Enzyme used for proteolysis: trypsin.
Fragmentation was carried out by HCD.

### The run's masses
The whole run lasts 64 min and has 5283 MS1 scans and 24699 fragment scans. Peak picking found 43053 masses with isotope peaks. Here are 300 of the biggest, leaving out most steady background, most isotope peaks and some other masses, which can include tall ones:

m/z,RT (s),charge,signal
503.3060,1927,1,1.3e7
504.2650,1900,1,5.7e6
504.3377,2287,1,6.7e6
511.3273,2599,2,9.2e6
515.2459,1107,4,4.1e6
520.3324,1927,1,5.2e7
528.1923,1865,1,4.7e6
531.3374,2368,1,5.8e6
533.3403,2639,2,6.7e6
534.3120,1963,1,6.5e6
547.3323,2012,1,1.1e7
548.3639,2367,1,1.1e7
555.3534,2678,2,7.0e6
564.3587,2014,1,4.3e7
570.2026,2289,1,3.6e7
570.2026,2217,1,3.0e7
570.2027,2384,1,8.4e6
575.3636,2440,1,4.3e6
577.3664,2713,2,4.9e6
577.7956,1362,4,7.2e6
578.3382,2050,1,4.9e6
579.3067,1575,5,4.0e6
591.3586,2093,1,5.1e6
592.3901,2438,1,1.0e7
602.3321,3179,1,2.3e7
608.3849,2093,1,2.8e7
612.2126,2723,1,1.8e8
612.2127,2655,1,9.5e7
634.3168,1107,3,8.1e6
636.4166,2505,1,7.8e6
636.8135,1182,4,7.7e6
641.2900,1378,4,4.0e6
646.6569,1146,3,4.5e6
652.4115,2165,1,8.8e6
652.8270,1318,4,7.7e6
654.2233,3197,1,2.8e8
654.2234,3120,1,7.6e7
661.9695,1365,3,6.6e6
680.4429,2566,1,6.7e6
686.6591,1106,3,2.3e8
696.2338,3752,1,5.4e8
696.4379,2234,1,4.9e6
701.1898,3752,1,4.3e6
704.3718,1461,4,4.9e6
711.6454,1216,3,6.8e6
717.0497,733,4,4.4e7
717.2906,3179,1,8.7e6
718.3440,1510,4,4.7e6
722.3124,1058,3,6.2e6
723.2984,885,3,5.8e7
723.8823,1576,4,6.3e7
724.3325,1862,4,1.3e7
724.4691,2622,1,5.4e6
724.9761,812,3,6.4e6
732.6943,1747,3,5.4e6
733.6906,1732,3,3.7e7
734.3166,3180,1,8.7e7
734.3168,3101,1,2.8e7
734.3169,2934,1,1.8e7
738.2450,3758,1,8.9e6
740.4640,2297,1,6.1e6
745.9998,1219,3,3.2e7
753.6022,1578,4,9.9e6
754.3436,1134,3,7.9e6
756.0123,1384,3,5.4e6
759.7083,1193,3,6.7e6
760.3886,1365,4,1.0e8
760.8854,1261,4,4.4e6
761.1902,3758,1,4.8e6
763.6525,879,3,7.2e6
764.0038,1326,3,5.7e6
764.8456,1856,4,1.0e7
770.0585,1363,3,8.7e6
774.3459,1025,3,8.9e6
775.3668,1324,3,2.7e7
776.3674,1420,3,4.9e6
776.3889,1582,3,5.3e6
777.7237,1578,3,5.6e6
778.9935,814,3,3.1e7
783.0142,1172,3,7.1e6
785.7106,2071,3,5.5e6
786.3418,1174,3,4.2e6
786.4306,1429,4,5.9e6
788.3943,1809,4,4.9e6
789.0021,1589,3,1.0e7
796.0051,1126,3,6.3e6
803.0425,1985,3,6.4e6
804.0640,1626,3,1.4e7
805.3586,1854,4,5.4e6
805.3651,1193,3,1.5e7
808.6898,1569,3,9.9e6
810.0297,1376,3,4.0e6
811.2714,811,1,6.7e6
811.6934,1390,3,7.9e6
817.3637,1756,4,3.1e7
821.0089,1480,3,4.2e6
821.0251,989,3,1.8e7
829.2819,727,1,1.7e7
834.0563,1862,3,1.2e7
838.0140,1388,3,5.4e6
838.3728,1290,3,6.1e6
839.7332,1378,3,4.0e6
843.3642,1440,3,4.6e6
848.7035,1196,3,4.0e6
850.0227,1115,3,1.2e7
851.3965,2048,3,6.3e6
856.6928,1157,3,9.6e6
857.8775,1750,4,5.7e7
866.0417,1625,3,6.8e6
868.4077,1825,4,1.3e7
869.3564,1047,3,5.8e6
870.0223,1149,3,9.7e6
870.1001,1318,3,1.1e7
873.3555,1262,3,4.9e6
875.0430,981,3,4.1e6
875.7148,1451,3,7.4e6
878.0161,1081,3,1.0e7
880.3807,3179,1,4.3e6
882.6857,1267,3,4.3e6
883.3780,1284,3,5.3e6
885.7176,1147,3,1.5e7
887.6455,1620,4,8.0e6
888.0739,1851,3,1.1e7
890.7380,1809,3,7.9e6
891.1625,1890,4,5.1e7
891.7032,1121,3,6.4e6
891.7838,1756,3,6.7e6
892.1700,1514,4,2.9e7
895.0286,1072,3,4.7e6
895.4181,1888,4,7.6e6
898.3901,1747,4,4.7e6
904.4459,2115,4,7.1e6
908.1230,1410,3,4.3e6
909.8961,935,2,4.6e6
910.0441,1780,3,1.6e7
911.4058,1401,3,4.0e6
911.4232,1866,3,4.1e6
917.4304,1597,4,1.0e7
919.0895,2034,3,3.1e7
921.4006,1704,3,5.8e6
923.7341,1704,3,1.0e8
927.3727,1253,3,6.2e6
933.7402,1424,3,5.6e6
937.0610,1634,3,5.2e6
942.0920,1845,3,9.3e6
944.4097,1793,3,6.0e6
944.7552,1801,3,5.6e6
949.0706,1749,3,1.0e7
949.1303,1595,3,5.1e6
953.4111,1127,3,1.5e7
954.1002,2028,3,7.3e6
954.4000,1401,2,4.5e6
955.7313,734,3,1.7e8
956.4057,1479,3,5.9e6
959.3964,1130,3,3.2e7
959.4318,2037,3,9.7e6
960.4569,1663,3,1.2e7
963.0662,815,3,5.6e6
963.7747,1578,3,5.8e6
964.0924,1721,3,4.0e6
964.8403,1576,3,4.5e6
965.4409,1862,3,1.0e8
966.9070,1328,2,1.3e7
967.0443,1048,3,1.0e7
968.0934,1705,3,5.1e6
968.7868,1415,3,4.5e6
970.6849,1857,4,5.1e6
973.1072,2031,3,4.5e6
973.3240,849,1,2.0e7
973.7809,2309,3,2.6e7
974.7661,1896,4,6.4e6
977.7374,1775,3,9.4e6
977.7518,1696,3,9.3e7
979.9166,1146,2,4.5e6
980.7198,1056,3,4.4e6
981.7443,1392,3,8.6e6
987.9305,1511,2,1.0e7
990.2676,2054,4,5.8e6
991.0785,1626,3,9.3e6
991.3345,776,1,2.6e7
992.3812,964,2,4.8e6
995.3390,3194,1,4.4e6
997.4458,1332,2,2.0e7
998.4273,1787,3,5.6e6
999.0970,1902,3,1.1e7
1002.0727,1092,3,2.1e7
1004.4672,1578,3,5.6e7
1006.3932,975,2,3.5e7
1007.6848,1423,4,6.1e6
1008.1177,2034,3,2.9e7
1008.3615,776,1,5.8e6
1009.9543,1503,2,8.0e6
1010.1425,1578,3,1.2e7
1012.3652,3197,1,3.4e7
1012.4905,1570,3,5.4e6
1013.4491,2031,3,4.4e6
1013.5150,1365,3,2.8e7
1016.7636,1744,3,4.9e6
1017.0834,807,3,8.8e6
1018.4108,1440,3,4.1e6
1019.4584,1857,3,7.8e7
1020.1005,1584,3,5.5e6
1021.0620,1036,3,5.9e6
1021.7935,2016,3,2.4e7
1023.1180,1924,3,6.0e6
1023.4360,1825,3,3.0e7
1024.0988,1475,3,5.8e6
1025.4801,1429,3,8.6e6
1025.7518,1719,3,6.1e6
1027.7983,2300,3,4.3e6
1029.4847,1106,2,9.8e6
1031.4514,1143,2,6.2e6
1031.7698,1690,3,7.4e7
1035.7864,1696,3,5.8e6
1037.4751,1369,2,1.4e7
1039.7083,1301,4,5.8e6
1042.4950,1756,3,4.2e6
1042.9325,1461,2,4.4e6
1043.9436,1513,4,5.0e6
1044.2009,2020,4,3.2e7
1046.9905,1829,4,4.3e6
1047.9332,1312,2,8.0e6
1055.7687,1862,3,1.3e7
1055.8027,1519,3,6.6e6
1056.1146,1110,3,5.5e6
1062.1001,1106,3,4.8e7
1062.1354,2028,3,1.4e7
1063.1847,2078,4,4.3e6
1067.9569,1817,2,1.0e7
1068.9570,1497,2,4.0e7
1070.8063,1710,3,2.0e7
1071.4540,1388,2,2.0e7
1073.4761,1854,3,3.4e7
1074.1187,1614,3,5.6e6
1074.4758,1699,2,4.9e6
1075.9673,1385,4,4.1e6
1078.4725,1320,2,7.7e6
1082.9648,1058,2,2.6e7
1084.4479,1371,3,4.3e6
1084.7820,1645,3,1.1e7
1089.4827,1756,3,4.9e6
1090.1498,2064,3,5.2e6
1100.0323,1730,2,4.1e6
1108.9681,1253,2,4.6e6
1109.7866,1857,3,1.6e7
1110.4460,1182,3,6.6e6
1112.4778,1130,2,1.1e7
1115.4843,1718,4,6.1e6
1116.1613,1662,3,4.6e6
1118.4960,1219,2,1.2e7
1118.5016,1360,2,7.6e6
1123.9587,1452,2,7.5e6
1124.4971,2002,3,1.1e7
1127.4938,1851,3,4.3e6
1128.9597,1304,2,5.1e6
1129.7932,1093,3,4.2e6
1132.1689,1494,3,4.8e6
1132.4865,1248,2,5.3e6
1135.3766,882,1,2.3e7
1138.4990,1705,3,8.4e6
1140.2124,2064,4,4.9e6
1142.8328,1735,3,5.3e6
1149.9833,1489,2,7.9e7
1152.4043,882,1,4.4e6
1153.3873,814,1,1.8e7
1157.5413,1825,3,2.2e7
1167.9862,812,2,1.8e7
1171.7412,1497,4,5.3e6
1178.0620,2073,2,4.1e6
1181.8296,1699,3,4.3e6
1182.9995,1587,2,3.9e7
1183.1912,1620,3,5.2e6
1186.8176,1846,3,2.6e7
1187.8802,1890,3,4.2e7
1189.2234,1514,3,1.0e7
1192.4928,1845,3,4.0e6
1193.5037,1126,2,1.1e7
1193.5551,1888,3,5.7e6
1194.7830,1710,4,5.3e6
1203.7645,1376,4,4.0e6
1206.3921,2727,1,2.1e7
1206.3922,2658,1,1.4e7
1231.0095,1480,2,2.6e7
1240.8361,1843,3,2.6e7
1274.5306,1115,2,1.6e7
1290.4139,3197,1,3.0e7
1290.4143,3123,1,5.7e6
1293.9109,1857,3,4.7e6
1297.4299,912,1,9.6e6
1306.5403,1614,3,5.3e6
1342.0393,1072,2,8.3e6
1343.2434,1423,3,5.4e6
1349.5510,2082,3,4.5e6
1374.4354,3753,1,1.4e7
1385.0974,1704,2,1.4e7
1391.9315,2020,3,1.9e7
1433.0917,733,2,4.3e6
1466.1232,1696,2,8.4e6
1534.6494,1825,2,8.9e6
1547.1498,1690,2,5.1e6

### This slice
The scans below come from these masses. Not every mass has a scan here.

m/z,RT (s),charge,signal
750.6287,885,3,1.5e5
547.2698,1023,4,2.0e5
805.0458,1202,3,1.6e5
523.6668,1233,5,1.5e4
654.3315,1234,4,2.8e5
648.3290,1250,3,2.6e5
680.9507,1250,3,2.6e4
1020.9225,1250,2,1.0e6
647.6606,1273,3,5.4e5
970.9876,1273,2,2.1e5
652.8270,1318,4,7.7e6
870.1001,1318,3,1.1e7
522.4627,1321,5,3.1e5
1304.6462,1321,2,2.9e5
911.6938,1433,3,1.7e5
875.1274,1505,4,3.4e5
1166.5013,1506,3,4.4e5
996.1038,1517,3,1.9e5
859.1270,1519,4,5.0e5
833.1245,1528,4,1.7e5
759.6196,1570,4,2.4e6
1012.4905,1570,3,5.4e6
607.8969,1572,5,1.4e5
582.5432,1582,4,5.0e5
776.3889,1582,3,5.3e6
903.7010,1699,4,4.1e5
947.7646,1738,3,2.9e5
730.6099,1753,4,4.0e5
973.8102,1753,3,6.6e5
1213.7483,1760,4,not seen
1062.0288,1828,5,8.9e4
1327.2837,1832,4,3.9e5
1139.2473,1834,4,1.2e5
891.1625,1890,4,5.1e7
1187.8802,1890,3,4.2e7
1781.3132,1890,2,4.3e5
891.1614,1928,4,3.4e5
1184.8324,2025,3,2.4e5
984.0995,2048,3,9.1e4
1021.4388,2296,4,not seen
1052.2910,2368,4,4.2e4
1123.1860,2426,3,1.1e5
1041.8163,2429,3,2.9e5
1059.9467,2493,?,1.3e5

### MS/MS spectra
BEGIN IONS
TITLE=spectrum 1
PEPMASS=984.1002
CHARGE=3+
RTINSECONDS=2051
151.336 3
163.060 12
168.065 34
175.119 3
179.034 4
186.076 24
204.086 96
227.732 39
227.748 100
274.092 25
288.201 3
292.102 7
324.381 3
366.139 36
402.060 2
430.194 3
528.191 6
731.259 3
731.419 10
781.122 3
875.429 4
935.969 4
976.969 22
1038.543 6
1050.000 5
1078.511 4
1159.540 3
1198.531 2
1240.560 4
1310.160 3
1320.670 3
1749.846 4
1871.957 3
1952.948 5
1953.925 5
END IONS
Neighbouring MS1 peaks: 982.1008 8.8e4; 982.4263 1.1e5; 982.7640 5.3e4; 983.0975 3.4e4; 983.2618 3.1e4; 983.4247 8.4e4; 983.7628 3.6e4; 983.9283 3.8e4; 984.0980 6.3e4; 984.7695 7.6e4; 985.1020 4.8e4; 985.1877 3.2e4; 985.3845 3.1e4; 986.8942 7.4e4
Rank 1: SDLNPANGSYPFQALR with an N-glycan of about 1200 Da, composition not settled
Conf.: strong, 90%
Fragment ions: ox HexNAc at 204.086, ox HexHexNAc at 366.139, ox HexNAc-2H2O at 168.065, ox HexNAc-H2O at 186.076, Y1++ at 976.969, y6 at 731.419, y9 at 1038.543, ox Hex2HexNAc at 528.191, Y1+Fuc++ at 1050.000, Y1 at 1952.948, Y2++ at 1078.511, Y4++ at 1240.560, Y0++ at 875.429, Y0 at 1749.846, y12 at 1320.670, y1 at 175.119, Y3++ at 1159.540, b4 at 430.194, y2 at 288.201

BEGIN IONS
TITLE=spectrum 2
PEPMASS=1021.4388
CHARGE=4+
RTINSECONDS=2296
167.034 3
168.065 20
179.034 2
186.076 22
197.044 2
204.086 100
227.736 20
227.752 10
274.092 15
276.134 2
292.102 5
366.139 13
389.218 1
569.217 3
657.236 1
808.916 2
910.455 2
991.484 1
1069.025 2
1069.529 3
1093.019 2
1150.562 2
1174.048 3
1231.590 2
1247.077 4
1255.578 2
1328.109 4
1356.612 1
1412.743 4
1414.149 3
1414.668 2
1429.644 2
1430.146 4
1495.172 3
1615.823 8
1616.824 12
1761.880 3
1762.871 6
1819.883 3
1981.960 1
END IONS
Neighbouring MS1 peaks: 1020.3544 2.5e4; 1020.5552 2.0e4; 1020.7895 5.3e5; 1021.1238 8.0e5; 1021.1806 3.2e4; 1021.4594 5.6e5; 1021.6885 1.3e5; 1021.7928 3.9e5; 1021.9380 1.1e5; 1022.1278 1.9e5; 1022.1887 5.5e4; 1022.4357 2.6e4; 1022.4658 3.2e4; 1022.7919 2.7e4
Rank 1: no peptide assigned

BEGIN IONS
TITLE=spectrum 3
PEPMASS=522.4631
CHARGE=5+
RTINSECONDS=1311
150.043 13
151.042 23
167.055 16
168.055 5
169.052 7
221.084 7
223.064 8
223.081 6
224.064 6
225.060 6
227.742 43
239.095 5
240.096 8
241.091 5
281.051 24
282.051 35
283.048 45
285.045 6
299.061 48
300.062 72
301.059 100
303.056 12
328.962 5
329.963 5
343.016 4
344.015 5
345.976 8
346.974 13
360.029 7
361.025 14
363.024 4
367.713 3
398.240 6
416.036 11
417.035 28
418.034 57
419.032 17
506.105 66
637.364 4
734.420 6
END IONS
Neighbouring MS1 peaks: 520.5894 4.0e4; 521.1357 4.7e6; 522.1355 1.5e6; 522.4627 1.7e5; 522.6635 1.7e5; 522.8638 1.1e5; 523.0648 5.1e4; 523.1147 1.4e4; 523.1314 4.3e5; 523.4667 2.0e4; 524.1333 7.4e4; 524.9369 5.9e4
Rank 1: GGTPPQQQQQQQQQPGASPPAAPGPK
Conf.: weak, 60%
Also possible: something else [weak, 40%]
Fragment ions: y8 at 734.420, y4 at 398.240, y7 at 637.364, y8++ at 367.713

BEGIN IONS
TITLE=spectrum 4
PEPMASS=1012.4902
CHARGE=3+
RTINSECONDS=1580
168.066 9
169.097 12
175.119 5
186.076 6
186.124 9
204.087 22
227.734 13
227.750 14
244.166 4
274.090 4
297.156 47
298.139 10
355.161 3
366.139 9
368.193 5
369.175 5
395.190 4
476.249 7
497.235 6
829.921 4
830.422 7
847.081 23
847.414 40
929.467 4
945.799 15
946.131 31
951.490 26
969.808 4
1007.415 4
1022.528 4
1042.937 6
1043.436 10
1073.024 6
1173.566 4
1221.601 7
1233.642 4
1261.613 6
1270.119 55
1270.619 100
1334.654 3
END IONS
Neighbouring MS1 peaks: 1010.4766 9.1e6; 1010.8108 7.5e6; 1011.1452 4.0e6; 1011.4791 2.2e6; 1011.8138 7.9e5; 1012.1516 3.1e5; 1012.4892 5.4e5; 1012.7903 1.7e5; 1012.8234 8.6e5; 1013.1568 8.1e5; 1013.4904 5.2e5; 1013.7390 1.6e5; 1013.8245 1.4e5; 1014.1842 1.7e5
Rank 1: (+42.01)-SAPAQPPAEGTEGAAPGGGPPGPPPNTTSNRR
Conf.: strong, 90%
Fragment ions: y27++ iso1 at 1270.619, y27++ at 1270.119, PAQ internal at 297.156, y30+++ iso1 at 946.131, y30+++ at 945.799, b3 at 298.139, y7-H2O at 830.422, y26++ at 1221.601, b5 at 497.235, y27-NH3++ at 1261.613, y23++ at 1073.024, b4 at 369.175, y1 at 175.119, APAQ internal at 368.193, y20++ at 929.467, PPAE internal at 395.190, y17++ at 829.921, PAEG internal at 355.161

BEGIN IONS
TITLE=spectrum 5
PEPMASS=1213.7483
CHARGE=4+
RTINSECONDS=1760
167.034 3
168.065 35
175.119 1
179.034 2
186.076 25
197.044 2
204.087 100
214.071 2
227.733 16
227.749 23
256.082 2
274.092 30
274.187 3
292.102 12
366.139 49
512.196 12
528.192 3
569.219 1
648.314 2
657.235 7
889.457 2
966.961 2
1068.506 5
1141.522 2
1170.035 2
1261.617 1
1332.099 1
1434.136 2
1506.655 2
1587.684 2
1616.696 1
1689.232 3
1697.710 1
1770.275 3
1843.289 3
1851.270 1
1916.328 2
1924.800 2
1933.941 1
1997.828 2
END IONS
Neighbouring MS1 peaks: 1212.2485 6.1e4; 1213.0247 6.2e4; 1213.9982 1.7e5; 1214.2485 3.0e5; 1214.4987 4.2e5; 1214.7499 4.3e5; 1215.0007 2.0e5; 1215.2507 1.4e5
Rank 1: SPQSN(+2919.04)GTSGVEQIC(+57.02)VDVR
Conf.: strong, 90%
Fragment ions: ox HexNAc at 204.087, ox HexHexNAc at 366.139, ox HexNAc-2H2O at 168.065, ox NeuAc-H2O at 274.092, ox HexNAc-H2O at 186.076, ox NeuAc at 292.102, ox HexHexNAcFuc at 512.196, ox HexHexNAcNeuAc at 657.235, Y1++ at 1068.506, y2 at 274.187, ox Hex2HexNAc at 528.192, Y0++ at 966.961, Y2++ at 1170.035, y5 at 648.314, y7 at 889.457, Y1+Fuc++ at 1141.522, y1 at 175.119, Y4++ at 1332.099, y11 at 1261.617

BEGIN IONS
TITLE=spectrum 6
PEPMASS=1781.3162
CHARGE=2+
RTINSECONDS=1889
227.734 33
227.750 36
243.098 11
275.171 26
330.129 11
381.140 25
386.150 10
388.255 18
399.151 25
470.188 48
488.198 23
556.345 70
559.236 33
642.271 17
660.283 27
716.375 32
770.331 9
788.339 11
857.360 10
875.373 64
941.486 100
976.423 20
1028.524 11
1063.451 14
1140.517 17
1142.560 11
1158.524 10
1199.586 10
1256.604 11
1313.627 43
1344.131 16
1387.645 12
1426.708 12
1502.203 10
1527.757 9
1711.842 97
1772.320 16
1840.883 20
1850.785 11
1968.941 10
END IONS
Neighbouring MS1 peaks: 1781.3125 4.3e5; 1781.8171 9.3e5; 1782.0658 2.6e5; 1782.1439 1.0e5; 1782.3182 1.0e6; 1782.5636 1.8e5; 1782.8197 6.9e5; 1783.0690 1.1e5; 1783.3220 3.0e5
Rank 1: (+42.01)-AESSAATQSPSVSSSSSGAEPSTLGGGGGSPGAC(+57.02)PALGAK
Conf.: very strong, 99%
Fragment ions: y10 at 941.486, y20 at 1711.842, y6 at 556.345, b9 at 875.373, b5-H2O at 470.188, y16 at 1313.627, b6 at 559.236, y7 at 716.375, b7 at 660.283, y3 at 275.171, b4-H2O at 399.151, b5 at 488.198, y21 at 1840.883, y4 at 388.255, b7-H2O at 642.271, b12-H2O at 1140.517, prec-H2O++ at 1772.320, y31++ at 1344.131, y17 at 1426.708, y32++ at 1387.645, b3 at 330.129, b8 at 788.339, b20 at 1850.785, b2 at 243.098, y11 at 1028.524, y15 at 1256.604, y13 at 1142.560, y14 at 1199.586, PGAC(+57.02) internal at 386.150, b12 at 1158.524, y23 at 1968.941, b9-H2O at 857.360, y34++ at 1502.203, y18 at 1527.757, b8-H2O at 770.331

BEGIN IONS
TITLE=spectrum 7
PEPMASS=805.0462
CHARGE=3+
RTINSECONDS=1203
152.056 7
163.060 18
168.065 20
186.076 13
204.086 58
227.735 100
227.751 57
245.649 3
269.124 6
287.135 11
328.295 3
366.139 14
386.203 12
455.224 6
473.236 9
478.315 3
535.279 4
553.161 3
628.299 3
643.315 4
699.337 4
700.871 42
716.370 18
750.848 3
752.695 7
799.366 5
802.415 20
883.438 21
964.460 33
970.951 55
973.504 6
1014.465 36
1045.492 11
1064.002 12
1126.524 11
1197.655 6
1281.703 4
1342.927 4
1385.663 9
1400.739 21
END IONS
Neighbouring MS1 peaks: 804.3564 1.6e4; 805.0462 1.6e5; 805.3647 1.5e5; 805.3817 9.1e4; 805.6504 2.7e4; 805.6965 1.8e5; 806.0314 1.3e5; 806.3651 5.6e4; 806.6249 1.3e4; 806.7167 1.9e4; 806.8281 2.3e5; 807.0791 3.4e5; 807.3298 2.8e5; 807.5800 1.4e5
Rank 1: ASQVSPSEQNPEADEKPSGQATR
Conf.: strong, 90%
Fragment ions: y18++ at 970.951, y19++ at 1014.465, y7 at 716.370, b4 at 386.203, y20++ at 1064.002, b3 at 287.135, b5 at 473.236, y13 at 1385.663, y9 at 973.504, b5-H2O at 455.224, b3-H2O at 269.124, prec-NH3+++ at 799.366, y7-NH3 at 699.337

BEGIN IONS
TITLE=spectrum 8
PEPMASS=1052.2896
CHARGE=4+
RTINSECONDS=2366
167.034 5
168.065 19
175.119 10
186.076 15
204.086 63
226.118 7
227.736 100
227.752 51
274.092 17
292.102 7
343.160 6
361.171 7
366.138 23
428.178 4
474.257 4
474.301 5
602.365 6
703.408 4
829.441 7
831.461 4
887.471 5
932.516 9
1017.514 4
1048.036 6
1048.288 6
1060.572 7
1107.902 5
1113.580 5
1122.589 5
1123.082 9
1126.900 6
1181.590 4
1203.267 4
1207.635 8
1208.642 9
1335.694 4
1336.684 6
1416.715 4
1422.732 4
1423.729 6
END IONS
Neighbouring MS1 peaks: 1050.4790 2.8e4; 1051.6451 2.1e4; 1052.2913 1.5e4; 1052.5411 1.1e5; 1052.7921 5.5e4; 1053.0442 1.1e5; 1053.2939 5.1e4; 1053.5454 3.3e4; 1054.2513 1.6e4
Rank 1: SSSVIQQVGPPLAQGTHSAPTSLPQSDLSQFQTQTQSLVR
Conf.: strong, 90%
Fragment ions: y1 at 175.119, y8 at 932.516, b23++ iso1 at 1123.082, y10 iso1 at 1208.642, y10 at 1207.635, b8 at 829.441, y9 at 1060.572, b4 at 361.171, b4-H2O at 343.160, y5 at 602.365, y12 iso1 at 1423.729, prec-NH3++++ at 1048.036, prec-NH3++++ iso1 at 1048.288, b23++ at 1122.589, b23-H2O++ at 1113.580, y4 at 474.301, y11 at 1335.694, b5 at 474.257, y12 at 1422.732, y6 at 703.408, y7 at 831.461, PQSD internal at 428.178

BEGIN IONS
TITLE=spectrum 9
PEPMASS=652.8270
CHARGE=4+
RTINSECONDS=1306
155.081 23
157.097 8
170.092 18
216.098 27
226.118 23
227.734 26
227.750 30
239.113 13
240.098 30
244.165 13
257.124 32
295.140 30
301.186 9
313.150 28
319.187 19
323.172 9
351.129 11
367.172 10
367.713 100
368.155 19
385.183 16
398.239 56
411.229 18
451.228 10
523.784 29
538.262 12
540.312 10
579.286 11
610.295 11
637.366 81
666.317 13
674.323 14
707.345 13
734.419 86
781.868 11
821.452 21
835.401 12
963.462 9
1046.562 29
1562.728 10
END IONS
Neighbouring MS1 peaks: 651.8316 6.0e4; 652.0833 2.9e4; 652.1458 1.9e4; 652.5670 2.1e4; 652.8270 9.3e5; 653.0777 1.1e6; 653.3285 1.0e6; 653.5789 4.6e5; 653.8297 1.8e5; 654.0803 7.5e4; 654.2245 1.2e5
Rank 1: GGTPPQQQQQQQQQPGASPPAAPGPK
Conf.: strong, 90%
Fragment ions: y8++ at 367.713, y8 at 734.419, y7 at 637.366, y4 at 398.239, QQ internal at 257.124, b4-H2O at 295.140, y12++ at 523.784, y12 at 1046.562, b4 at 313.150, b3 at 216.098, PG internal at 155.081, PQ internal at 226.118, y9 at 821.452, y7++ at 319.187, y9++ at 411.229, QQQ internal at 385.183, y2 at 244.165, PPQQQQ internal at 707.345, b7 at 666.317, b6 at 538.262, PPQQQ internal at 579.286, PQQQQ internal at 610.295, PPQQ internal at 451.228, y6 at 540.312, b14 at 1562.728, y3 at 301.186, PPQ internal at 323.172

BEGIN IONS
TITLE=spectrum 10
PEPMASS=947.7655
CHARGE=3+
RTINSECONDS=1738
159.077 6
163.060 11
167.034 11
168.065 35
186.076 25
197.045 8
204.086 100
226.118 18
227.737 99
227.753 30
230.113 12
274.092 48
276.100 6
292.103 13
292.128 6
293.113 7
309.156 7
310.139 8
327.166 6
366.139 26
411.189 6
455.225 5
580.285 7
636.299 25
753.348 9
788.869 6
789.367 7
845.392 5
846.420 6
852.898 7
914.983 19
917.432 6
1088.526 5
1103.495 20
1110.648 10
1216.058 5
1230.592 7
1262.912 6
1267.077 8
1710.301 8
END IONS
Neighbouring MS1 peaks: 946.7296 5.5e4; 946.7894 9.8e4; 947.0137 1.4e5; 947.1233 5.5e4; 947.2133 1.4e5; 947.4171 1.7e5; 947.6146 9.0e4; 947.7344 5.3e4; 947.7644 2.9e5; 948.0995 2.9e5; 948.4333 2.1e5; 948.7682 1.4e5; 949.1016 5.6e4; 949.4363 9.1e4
Rank 1: NPHVQQAAQNAAM(+15.99)GAAQGAMNQPQTQY
Conf.: strong, 90%
Fragment ions: y5 at 636.299, b22++ at 1103.495, b15++ at 753.348, y2 at 310.139, b12 at 1230.592, b17++ at 852.898, b11++ at 580.285, y2-NH3 at 293.113, b16++ iso1 at 789.367, y2-H2O at 292.128, b16++ at 788.869, y3 at 411.189, b8 at 846.420, b24++ at 1216.058, b10 at 1088.526

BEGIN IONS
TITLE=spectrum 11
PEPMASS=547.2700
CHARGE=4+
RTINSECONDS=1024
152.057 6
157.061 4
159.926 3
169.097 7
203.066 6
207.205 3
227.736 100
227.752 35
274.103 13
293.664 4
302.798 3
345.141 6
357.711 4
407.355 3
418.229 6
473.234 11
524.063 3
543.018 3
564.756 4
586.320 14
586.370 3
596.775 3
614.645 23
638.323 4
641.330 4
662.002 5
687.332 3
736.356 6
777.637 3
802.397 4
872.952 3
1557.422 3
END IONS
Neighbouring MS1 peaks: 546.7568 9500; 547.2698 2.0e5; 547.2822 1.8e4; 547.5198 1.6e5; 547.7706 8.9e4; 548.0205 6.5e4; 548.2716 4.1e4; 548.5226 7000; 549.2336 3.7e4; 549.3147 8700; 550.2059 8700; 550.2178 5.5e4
Rank 1: unknown

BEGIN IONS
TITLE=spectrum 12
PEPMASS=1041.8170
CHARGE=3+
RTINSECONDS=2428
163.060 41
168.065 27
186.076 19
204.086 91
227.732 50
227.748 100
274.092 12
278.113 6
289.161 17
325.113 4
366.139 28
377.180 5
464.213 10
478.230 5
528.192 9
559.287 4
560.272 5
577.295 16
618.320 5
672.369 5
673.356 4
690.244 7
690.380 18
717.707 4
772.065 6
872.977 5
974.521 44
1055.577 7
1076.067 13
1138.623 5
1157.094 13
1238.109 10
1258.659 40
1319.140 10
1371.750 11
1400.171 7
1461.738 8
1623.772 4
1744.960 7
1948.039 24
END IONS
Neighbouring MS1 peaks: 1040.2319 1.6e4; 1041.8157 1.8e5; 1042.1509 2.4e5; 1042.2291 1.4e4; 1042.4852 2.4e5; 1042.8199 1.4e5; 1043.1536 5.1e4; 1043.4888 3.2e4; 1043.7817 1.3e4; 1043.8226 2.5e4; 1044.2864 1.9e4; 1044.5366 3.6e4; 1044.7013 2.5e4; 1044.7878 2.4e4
Rank 1: LSYNVIPLN(+1378.48)LTLDNR
Conf.: strong, 90%
Fragment ions: ox HexNAc at 204.086, Y1++ at 974.521, ox HexHexNAc at 366.139, ox HexNAc-2H2O at 168.065, Y1 at 1948.039, ox HexNAc-H2O at 186.076, b6 at 690.380, y2 at 289.161, b5 at 577.295, Y3++ at 1157.094, Y2++ at 1076.067, Y5++ at 1319.140, Y4++ at 1238.109, SYNV internal at 464.213, ox Hex2HexNAc at 528.192, Y0 at 1744.960, y9 at 1055.577, YN internal at 278.113, b4 at 478.230, b5-NH3 at 560.272, y5 at 618.320, b6-H2O at 672.369, YNV internal at 377.180, Y0++ at 872.977, b6-NH3 at 673.356, Y2+++ at 717.707, b5-H2O at 559.287

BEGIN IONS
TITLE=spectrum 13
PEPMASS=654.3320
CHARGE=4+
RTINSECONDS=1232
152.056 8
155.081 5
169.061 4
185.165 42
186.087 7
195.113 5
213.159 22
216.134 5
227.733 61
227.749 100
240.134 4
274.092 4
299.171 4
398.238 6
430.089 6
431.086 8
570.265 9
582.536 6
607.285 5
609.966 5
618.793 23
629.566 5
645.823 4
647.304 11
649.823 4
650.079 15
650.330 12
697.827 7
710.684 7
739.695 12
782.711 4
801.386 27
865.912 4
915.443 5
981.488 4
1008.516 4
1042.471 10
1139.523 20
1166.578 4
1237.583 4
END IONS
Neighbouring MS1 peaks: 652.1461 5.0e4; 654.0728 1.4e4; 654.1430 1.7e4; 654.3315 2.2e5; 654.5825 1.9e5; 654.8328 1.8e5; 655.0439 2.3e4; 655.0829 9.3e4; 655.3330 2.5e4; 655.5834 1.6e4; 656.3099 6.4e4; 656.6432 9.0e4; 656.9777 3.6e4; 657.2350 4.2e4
Rank 1: VLGQSSSKPPPAATGPPPSNHC(+57.02)ATQK
Conf.: strong, 90%
Fragment ions: a2 at 185.165, y24+++ at 801.386, y11++ at 618.793, b2 at 213.159, y10 at 1139.523, prec-NH3++++ at 650.079, prec-NH3++++ iso1 at 650.330, y22+++ at 739.695, y12++ at 647.304, y9 at 1042.471, y10++ at 570.265, y21+++ at 710.684, y13++ at 697.827, GQ internal at 186.087, b4 at 398.238, y18+++ at 609.966, PP internal at 195.113, y25++++ at 629.566, y5 at 607.285, GP internal at 155.081, SK internal at 216.134, y17++ at 865.912, LGQ internal at 299.171, prec-H2O++++ at 649.823, PAA internal at 240.134

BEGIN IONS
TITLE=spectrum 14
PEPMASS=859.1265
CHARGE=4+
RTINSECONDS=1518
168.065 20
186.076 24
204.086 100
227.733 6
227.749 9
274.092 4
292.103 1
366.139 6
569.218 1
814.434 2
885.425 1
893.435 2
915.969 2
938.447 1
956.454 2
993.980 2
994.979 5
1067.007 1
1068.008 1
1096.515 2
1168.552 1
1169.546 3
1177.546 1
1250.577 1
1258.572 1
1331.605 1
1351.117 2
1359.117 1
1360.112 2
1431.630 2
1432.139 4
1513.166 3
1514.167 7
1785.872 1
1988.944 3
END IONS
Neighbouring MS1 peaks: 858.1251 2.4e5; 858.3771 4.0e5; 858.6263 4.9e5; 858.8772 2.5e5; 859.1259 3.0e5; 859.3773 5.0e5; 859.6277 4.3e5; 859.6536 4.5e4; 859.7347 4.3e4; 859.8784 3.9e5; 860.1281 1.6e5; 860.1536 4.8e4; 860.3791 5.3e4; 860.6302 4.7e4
Rank 1: no peptide assigned

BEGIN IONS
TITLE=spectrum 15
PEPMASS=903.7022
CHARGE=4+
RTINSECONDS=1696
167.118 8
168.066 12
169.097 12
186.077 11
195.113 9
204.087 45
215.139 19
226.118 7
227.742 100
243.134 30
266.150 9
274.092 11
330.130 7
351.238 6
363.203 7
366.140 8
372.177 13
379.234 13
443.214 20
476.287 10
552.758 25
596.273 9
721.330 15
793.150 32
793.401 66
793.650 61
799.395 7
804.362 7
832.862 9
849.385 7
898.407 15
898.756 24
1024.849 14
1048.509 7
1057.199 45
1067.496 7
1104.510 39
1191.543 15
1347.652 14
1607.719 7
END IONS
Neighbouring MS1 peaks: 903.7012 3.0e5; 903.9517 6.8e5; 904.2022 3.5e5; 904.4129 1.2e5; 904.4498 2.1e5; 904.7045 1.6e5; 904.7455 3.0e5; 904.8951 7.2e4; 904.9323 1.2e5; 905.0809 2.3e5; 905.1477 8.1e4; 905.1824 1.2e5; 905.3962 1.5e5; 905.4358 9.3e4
Rank 1: LEEAPPPALPPPPRPVPDKDTSNESSSGSATQNTK
Conf.: weak, 60%
Also possible: something else [weak, 40%]
Fragment ions: y31+++ at 1057.199, b2 at 243.134, b4 at 443.214, a2 at 215.139, y30+++ at 1024.849, y26++ at 1347.652, PPAL internal at 379.234, b3 at 372.177, PPPAL internal at 476.287, APP internal at 266.150, EEA internal at 330.130, y11 at 1067.496, APPP internal at 363.203
Another precursor seems to contribute: QSPQSASLTFGEGTESPSAQSC(+57.02)QQAK, charge 3, m/z 904.41; its peaks: y6 at 721.330, b8 at 799.395, y7 at 849.385, y10 at 1104.510, y11 at 1191.543, b16 at 1607.719

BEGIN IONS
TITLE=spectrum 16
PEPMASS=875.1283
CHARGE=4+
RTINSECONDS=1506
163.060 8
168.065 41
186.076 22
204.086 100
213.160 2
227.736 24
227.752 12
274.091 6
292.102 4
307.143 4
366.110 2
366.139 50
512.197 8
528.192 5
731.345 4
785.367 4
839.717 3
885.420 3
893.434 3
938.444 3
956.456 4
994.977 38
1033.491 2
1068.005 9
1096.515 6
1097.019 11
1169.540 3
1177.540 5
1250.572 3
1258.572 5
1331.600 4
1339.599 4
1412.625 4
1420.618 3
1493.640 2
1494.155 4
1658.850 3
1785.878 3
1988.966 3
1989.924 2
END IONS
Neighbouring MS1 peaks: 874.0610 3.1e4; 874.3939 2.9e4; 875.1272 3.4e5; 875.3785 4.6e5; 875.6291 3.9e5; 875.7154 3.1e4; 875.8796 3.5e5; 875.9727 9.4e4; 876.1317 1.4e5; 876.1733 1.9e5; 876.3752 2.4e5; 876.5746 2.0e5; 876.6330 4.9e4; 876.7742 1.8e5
Rank 1: LNQASFHSAPNVNVC(+57.02)K, glycosylated (about 1712 Da of glycan, composition uncertain)
Conf.: strong, 90%
Fragment ions: ox HexNAc at 204.086, ox HexHexNAc at 366.139, ox HexNAc-2H2O at 168.065, Y1++ at 994.977, ox HexNAc-H2O at 186.076, Y2++ iso1 at 1097.019, Y1+Fuc++ at 1068.005, ox HexHexNAcFuc at 512.197, Y2++ at 1096.515, Y3++ at 1177.540, Y4++ at 1258.572, ox Hex2HexNAc at 528.192, Y3+++ at 785.367, Y2+++ at 731.345, b9 at 956.456, Y5++ at 1339.599, y2 at 307.143, Y0++ at 893.434, b8 at 885.420, Y1 at 1988.966, Y2+Fuc++ at 1169.540, b9-H2O at 938.444, Y0 at 1785.878

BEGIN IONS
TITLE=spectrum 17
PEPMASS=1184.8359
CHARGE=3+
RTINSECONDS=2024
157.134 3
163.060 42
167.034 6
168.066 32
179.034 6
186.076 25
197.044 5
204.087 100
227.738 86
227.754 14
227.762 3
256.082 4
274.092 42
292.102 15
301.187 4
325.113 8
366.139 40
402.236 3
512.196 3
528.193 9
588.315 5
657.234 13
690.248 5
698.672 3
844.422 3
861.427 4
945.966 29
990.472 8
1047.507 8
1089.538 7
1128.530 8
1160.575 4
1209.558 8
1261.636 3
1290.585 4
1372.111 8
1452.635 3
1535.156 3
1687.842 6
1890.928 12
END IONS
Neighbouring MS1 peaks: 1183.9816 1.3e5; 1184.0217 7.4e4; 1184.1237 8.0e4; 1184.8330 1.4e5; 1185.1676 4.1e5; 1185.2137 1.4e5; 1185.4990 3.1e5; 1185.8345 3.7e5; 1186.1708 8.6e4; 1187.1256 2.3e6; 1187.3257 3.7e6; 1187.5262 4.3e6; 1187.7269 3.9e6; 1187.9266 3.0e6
Rank 1: AINQTAVEC(+57.02)IWTGPK carrying about 1865 Da of N-glycan of unsettled composition
Conf.: strong, 90%
Fragment ions: ox HexNAc at 204.087, ox HexHexNAc at 366.139, ox HexNAc-2H2O at 168.066, Y1++ at 945.966, ox HexNAc-H2O at 186.076, Y1 at 1890.928, ox Hex2HexNAc at 528.193, Y3++ at 1128.530, Y4++ at 1209.558, y8 at 990.472, Y2++ at 1047.507, y9 at 1089.538, Y0 at 1687.842, y5 at 588.315, y3 at 301.187, y10 at 1160.575, Y5++ at 1290.585, y7 at 861.427, y4 at 402.236, a2 at 157.134, y11 at 1261.636, Y2+++ at 698.672, Y0++ at 844.422

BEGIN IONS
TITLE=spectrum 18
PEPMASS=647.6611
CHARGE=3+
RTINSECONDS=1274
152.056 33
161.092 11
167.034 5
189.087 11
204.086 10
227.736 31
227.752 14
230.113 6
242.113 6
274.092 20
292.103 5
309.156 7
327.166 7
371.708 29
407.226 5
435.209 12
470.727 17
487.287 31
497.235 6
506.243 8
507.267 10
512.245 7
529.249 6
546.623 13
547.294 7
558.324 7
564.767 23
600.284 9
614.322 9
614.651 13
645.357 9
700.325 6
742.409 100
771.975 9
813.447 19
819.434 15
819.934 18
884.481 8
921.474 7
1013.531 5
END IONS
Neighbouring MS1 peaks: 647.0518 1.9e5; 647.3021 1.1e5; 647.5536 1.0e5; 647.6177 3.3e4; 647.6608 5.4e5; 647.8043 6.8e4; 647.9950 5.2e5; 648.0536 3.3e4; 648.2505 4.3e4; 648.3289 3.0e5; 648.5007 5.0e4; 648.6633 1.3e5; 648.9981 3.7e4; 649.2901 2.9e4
Rank 1: STPTQGQTQQAAPSAPGSVK
Conf.: strong, 90%
Fragment ions: y8 at 742.409, y5 at 487.287, y8++ at 371.708, y9 at 813.447, a2 at 161.092, b2 at 189.087, y7 at 645.357, y10 at 884.481, y6 at 558.324, PTQGQ internal at 512.245, PTQ internal at 327.166, PTQ-H2O internal at 309.156, b5-H2O at 497.235, b7 at 700.325, TQ internal at 230.113, PGS internal at 242.113, y9++ at 407.226

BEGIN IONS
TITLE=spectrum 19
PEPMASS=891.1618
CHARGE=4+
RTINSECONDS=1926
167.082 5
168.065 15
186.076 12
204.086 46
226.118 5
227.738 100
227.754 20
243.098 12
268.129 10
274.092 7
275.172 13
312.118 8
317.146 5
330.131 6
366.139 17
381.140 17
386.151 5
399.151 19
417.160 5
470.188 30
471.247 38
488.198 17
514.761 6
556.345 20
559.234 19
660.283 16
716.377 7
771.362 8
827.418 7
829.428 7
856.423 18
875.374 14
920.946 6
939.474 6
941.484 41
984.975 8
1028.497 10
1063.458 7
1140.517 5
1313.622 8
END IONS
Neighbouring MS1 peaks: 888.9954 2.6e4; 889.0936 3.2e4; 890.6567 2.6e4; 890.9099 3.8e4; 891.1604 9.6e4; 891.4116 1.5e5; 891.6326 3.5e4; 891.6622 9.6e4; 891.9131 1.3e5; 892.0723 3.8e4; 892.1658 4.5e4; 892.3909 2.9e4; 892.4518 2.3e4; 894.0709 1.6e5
The same neutral mass as scan 6, in a different charge state. Recurring here: that scan's b6, b7, b9, y3, y6, y7, y10 and y16.
Rank 1: (+42.01)-AESSAATQSPSVSSSSSGAEPSTLGGGGGSPGAC(+57.02)PALGAK
Conf.: strong, 90%
Fragment ions: y10 at 941.484, y10++ at 471.247, b5-H2O at 470.188, y6 at 556.345, b4-H2O at 399.151, b6 at 559.234, y20++ at 856.423, b5 at 488.198, b7 at 660.283, b9 at 875.374, y3 at 275.172, b2 at 243.098, y24++ at 1028.497, b3-H2O at 312.118, y16 at 1313.622, y23++ at 984.975, y9-NH3 at 827.418, y7 at 716.377, y21++ at 920.946, b3 at 330.131, y11++ at 514.761, PGAC(+57.02) internal at 386.151, b12-H2O at 1140.517, b4 at 417.160, PGA internal at 226.118, TQS internal at 317.146

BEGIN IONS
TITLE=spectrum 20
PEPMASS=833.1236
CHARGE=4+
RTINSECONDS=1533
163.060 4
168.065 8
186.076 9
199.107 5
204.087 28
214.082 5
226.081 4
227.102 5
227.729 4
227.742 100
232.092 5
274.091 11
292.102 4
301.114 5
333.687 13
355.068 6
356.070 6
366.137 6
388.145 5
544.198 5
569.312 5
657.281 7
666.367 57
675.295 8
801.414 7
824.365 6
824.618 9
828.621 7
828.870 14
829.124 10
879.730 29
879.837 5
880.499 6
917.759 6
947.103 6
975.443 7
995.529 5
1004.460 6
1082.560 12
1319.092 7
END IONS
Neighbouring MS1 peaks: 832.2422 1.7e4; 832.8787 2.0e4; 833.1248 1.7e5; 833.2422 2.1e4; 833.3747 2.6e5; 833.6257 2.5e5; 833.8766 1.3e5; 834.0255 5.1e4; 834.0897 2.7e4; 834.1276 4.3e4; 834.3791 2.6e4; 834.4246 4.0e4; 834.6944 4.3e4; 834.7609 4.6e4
Rank 1: SGSSSSSIPESQSN(+0.98)HSNQSDSGVSDTLPSGHIR
Conf.: weak, 40%
Also possible: SGSSSSSIPESQSNHSN(+0.98)QSDSGVSDTLPSGHIR [weak, 40%]; something else [very weak, 20%]
Fragment ions (best match): y6 at 666.367, y25+++ at 879.730, prec-NH3++++ at 828.870, y6++ at 333.687, y10 at 1082.560, prec-NH3++++ iso1 at 829.124, b8-H2O at 675.295, prec-H2O++++ at 828.621, y28+++ at 975.443, y25++ at 1319.092, y8 at 880.499, y29+++ at 1004.460, y9 at 995.529, y5 at 569.312, PE internal at 227.102, b3 at 232.092, PE-CO internal at 199.107, b3-H2O at 214.082, b5-H2O at 388.145, b4-H2O at 301.114

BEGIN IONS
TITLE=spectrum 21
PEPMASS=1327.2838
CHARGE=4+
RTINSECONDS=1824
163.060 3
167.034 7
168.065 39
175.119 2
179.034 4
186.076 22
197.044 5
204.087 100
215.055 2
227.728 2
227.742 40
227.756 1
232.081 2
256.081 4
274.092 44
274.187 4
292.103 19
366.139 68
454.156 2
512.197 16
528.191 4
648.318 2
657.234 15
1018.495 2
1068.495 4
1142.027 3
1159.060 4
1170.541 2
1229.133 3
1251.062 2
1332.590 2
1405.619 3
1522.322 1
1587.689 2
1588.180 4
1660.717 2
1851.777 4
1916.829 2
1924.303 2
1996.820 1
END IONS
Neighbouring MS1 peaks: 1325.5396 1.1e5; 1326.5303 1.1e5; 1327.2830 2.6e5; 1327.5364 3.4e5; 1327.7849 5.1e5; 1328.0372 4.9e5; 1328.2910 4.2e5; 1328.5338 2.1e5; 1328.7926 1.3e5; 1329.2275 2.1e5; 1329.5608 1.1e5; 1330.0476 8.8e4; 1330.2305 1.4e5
Rank 1: SPQSN(+3372.19)GTSGVEQIC(+57.02)VDVR at M+1
Conf.: strong, 90%
Fragment ions: ox HexNAc at 204.087, ox HexHexNAc at 366.139, ox NeuAc-H2O at 274.092, ox HexNAc-2H2O at 168.065, ox HexNAc-H2O at 186.076, ox NeuAc at 292.103, ox HexHexNAcFuc at 512.197, ox HexHexNAcNeuAc at 657.234, ox Hex2HexNAc at 528.191, y2 at 274.187, Y1++ at 1068.495, Y3++ at 1251.062, y5 at 648.318, y1 at 175.119, y8 at 1018.495

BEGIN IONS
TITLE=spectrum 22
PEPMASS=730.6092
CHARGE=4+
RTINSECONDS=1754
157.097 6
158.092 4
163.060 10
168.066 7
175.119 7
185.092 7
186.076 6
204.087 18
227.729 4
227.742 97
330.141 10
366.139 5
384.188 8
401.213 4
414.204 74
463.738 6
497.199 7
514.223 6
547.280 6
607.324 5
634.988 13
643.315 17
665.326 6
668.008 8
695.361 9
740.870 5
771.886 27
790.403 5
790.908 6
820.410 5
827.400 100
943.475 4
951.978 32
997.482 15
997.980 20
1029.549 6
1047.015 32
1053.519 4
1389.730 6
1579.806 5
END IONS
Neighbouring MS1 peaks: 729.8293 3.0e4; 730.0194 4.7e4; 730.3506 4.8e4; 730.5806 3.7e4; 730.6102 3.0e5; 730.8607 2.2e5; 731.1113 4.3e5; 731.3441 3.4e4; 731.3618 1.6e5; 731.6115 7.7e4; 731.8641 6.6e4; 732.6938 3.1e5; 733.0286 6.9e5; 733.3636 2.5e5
Rank 1: ASGNPSPPALGEGPRPGPPPC(+57.02)VPSGGGAPER
Conf.: strong, 90%
Fragment ions: y9 at 827.400, y9++ at 414.204, b22++ at 1047.015, b17++ at 771.886, b21++ iso1 at 997.980, y7 at 643.315, b21++ at 997.482, b4 at 330.141, y3-NH3 at 384.188, y1 at 175.119, PS internal at 185.092, b6-NH3 at 497.199, PS-CO internal at 157.097, y10++ at 463.738, b6 at 514.223, b18++ at 820.410, y3 at 401.213, y1-NH3 at 158.092

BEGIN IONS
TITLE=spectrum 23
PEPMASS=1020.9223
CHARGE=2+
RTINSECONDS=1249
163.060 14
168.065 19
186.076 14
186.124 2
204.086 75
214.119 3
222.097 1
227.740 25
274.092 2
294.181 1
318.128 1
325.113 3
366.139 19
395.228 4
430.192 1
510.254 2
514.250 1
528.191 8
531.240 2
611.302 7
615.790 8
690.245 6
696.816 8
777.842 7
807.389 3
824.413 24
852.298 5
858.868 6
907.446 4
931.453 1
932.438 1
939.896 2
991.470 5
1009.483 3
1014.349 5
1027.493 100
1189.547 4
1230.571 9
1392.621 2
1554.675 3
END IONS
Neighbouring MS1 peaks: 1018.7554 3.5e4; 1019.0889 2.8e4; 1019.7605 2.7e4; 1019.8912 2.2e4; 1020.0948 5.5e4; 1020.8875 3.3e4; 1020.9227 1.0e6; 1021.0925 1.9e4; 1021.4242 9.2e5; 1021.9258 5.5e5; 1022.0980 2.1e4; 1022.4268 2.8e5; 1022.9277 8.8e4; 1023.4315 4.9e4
Rank 1: N(+1216.42)VTDTFK
Conf.: strong, 90%
Fragment ions: Y1 at 1027.493, ox HexNAc at 204.086, Y0 at 824.413, ox HexHexNAc at 366.139, ox HexNAc-2H2O at 168.065, ox HexNAc-H2O at 186.076, Y2 at 1230.571, Y3++ at 696.816, Y2++ at 615.790, ox Hex2HexNAc at 528.191, Y4++ at 777.842, y5 at 611.302, Y5++ at 858.868, y3 at 395.228, b2 at 214.119, Y4 at 1554.675, a2 at 186.124, Y3 at 1392.621, y4 at 510.254, b5 at 531.240, y2 at 294.181, b4 at 430.192, TDT internal at 318.128, Y1++ at 514.250

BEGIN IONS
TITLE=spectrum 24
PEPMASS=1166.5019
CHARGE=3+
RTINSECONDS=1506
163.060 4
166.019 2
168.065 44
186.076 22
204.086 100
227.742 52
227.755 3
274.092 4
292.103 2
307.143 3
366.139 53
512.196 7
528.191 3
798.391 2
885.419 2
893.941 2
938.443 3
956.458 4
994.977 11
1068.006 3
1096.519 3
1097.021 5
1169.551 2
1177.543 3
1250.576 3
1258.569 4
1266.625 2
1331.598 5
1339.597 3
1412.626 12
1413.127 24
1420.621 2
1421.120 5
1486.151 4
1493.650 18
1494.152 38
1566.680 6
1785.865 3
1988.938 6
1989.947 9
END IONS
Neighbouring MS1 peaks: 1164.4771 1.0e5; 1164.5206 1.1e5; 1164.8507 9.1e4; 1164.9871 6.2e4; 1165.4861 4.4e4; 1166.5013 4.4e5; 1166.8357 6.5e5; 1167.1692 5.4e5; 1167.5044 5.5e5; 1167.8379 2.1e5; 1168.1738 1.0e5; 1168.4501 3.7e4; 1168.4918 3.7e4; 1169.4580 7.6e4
Rank 1: LNQASFHSAPNVNVC(+57.02)K, glycosylated (about 1712 Da of glycan, composition uncertain)
Conf.: strong, 90%
Fragment ions: ox HexNAc at 204.086, ox HexHexNAc at 366.139, ox HexNAc-2H2O at 168.065, ox HexNAc-H2O at 186.076, Y1++ at 994.977, Y1 iso1 at 1989.947, ox HexHexNAcFuc at 512.196, Y1 at 1988.938, Y2++ iso1 at 1097.021, b9 at 956.458, Y4++ at 1258.569, ox Hex2HexNAc at 528.191, y2 at 307.143, Y0 at 1785.865, Y1+Fuc++ at 1068.006, Y3++ at 1177.543, b9-H2O at 938.443, Y5++ at 1339.597, Y2++ at 1096.519, b8 at 885.419, Y2+Fuc++ at 1169.551, b7 at 798.391, b12 at 1266.625

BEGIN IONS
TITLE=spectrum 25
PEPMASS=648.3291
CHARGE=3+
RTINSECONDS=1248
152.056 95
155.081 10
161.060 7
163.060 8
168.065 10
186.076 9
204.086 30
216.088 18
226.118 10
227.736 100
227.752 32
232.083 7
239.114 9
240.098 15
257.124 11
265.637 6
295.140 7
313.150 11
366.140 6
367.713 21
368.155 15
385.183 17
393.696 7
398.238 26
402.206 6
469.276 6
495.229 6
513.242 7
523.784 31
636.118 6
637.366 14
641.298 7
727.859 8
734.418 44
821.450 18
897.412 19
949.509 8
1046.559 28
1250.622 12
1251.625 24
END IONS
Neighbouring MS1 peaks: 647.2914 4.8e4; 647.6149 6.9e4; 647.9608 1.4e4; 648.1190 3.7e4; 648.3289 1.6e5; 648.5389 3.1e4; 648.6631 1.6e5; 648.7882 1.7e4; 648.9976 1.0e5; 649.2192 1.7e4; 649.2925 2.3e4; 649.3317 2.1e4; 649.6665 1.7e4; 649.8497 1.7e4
Against scan 9, the neutral mass is about 665.31 Da lighter. Shared peaks include that scan's y4, y7, y8, y8++, y9, y12 and y12++. Shifted by that mass: scan 9's b14 to 897.412 (b7 here).
Rank 1: QQQQQQQPGASPPAAPGPK
Conf.: very strong, 99%
Fragment ions: y8 at 734.418, y12++ at 523.784, y12 at 1046.559, y4 at 398.238, y8++ at 367.713, b7 at 897.412, y9 at 821.450, b3 at 385.183, b2-NH3 at 240.098, b3-NH3 at 368.155, y7 at 637.366, b2 at 257.124, PGAS internal at 313.150, PG internal at 155.081, QP internal at 226.118, b2-H2O at 239.114, y11 at 949.509, b4 at 513.242, b5 at 641.298, b4-H2O at 495.229, y5 at 469.276

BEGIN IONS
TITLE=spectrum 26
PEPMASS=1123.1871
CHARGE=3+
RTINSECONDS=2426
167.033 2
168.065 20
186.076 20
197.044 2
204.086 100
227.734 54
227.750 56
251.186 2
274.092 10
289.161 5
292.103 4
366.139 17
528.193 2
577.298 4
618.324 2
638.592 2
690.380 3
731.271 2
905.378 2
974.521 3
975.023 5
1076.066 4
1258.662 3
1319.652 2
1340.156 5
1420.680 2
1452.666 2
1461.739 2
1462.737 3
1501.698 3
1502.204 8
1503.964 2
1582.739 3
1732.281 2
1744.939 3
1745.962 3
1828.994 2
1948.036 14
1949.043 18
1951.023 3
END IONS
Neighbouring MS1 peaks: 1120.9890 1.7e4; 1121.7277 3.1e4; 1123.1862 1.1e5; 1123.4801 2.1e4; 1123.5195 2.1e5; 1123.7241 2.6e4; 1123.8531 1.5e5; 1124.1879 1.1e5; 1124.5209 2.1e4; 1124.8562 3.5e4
Rank 1: LSYNVIPLNLTLDNR with an N-glycan of about 1623 Da, composition not settled
Conf.: strong, 90%
Fragment ions: ox HexNAc at 204.086, ox HexNAc-H2O at 186.076, ox HexNAc-2H2O at 168.065, Y1 iso1 at 1949.043, ox HexHexNAc at 366.139, Y1 at 1948.036, Y1++ iso1 at 975.023, y2 at 289.161, Y2++ at 1076.066, b5 at 577.298, b6 at 690.380, Y0 at 1744.939, Y1++ at 974.521, y5 at 618.324, ox Hex2HexNAc at 528.193

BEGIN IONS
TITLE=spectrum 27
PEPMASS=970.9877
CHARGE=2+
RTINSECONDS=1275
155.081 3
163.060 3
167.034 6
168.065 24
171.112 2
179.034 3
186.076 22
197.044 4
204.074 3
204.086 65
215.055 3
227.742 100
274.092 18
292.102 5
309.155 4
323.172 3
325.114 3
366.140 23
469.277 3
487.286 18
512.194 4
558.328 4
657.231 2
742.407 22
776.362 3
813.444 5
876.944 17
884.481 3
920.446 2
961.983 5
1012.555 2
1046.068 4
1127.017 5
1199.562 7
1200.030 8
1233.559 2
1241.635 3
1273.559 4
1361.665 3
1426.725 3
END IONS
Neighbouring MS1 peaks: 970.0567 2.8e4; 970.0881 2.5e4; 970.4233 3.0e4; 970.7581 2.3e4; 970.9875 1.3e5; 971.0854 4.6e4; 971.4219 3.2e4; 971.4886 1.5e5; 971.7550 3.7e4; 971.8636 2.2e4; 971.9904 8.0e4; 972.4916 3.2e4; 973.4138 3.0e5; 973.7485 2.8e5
Same neutral mass as scan 18, at another charge and at about the same time. Shared peaks include that scan's y5, y6, y8, y9 and y10.
Rank 1: STPTQGQTQQAAPSAPGSVK
Conf.: strong, 90%
Fragment ions: y8 at 742.407, y5 at 487.286, y18++ at 876.944, b12 at 1199.562, y9 at 813.444, prec-H2O++ at 961.983, y6 at 558.328, y13 at 1241.635, y15 at 1426.725, y5-H2O at 469.277, y10 at 884.481

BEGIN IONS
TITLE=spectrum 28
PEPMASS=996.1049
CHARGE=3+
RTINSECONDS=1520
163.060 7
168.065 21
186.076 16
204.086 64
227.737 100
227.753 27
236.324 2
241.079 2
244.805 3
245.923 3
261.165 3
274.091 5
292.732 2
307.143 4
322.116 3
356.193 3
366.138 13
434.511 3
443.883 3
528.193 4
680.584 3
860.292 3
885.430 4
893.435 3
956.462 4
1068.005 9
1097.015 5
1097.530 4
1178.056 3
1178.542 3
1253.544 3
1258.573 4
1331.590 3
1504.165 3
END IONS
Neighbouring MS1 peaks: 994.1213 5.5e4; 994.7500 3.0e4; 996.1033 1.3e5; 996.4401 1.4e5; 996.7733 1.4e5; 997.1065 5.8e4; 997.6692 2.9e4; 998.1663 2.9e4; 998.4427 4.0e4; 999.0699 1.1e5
Rank 1: LNQASFHSAPNVN(+1200.43)VC(+57.02)K
Conf.: strong, 90%
Fragment ions: ox HexNAc at 204.086, ox HexNAc-2H2O at 168.065, ox HexNAc-H2O at 186.076, ox HexHexNAc at 366.138, Y1+Fuc++ at 1068.005, ox Hex2HexNAc at 528.193, Y4++ at 1258.573, y2 at 307.143, b8 at 885.430, b9 at 956.462, Y0++ at 893.435, b3 at 356.193

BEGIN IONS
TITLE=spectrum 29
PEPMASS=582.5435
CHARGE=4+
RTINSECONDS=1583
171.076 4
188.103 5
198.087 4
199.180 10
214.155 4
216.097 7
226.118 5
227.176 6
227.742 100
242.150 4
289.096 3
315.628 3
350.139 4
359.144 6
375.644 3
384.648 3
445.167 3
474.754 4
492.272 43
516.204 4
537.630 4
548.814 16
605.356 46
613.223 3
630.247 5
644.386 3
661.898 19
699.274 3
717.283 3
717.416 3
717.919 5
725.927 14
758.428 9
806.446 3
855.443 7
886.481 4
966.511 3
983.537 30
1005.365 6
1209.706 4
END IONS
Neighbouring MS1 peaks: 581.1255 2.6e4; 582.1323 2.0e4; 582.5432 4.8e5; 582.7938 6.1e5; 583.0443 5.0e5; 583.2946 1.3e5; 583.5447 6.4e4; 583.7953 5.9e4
Rank 1: NTNDANSC(+57.02)QIIIPQNQVNRK
Conf.: very strong, 99%
Fragment ions: y10++ at 605.356, y8++ at 492.272, y8 at 983.537, y11++ at 661.898, y9++ at 548.814, y12++ at 725.927, II-CO internal at 199.180, y6 at 758.428, b2 at 216.097, II internal at 227.176, b9 at 1005.365, y12-NH3++ iso1 at 717.919, PQ internal at 226.118, b6 at 630.247, a2 at 188.103, y10 at 1209.706, y13+++ at 537.630, b5 at 516.204, QI-CO internal at 214.155, b2-H2O at 198.087, QI internal at 242.150, y7 at 886.481, b7 at 717.283, b6-NH3 at 613.223, y12-NH3++ at 717.416, y8-NH3 at 966.511, b7-H2O at 699.274, b4 at 445.167, C(+57.02)Q internal at 289.096, y5 at 644.386

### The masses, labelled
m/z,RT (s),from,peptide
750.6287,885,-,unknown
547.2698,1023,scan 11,unknown
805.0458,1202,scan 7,ASQVSPSEQNPEADEKPSGQATR
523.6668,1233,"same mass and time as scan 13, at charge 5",VLGQSSSKPPPAATGPPPSNHC(+57.02)ATQK
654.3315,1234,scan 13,VLGQSSSKPPPAATGPPPSNHC(+57.02)ATQK
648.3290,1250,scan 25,QQQQQQQPGASPPAAPGPK
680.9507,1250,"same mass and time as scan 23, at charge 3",N(+1216.42)VTDTFK
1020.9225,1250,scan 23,N(+1216.42)VTDTFK
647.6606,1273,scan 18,STPTQGQTQQAAPSAPGSVK
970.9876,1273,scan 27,STPTQGQTQQAAPSAPGSVK
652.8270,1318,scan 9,GGTPPQQQQQQQQQPGASPPAAPGPK
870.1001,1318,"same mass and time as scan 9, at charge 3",GGTPPQQQQQQQQQPGASPPAAPGPK
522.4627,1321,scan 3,GGTPPQQQQQQQQQPGASPPAAPGPK (uncertain)
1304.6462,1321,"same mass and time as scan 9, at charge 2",GGTPPQQQQQQQQQPGASPPAAPGPK
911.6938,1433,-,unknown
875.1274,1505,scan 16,LNQASFHSAPNVNVC(+57.02)K carrying about 1712 Da of N-glycan of unsettled composition
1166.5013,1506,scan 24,LNQASFHSAPNVNVC(+57.02)K carrying about 1712 Da of N-glycan of unsettled composition
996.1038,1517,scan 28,LNQASFHSAPNVN(+1200.43)VC(+57.02)K
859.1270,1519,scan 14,unknown
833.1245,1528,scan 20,SGSSSSSIPESQSN(+0.98)HSNQSDSGVSDTLPSGHIR (only a guess)
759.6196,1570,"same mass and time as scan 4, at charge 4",(+42.01)-SAPAQPPAEGTEGAAPGGGPPGPPPNTTSNRR
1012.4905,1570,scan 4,(+42.01)-SAPAQPPAEGTEGAAPGGGPPGPPPNTTSNRR
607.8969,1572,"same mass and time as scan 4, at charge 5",(+42.01)-SAPAQPPAEGTEGAAPGGGPPGPPPNTTSNRR
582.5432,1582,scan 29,NTNDANSC(+57.02)QIIIPQNQVNRK
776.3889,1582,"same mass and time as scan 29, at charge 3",NTNDANSC(+57.02)QIIIPQNQVNRK
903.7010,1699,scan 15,LEEAPPPALPPPPRPVPDKDTSNESSSGSATQNTK (uncertain)
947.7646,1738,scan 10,NPHVQQAAQNAAM(+15.99)GAAQGAMNQPQTQY
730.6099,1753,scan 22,ASGNPSPPALGEGPRPGPPPC(+57.02)VPSGGGAPER
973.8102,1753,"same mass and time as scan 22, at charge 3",ASGNPSPPALGEGPRPGPPPC(+57.02)VPSGGGAPER
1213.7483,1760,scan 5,SPQSN(+2919.04)GTSGVEQIC(+57.02)VDVR
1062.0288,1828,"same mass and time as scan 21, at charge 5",SPQSN(+3372.19)GTSGVEQIC(+57.02)VDVR at M+1
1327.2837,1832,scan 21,SPQSN(+3372.19)GTSGVEQIC(+57.02)VDVR at M+1
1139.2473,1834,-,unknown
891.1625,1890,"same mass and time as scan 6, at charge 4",(+42.01)-AESSAATQSPSVSSSSSGAEPSTLGGGGGSPGAC(+57.02)PALGAK
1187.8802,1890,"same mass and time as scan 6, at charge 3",(+42.01)-AESSAATQSPSVSSSSSGAEPSTLGGGGGSPGAC(+57.02)PALGAK
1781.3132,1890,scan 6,(+42.01)-AESSAATQSPSVSSSSSGAEPSTLGGGGGSPGAC(+57.02)PALGAK
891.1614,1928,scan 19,(+42.01)-AESSAATQSPSVSSSSSGAEPSTLGGGGGSPGAC(+57.02)PALGAK
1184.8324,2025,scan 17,"AINQTAVEC(+57.02)IWTGPK with an N-glycan of about 1865 Da, composition not settled"
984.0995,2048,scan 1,"SDLNPANGSYPFQALR with an N-glycan of about 1200 Da, composition not settled"
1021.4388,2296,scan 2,unknown
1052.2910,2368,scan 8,SSSVIQQVGPPLAQGTHSAPTSLPQSDLSQFQTQTQSLVR
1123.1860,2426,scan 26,LSYNVIPLNLTLDNR plus an N-glycan near 1623 Da; its composition is open
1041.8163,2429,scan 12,LSYNVIPLN(+1378.48)LTLDNR
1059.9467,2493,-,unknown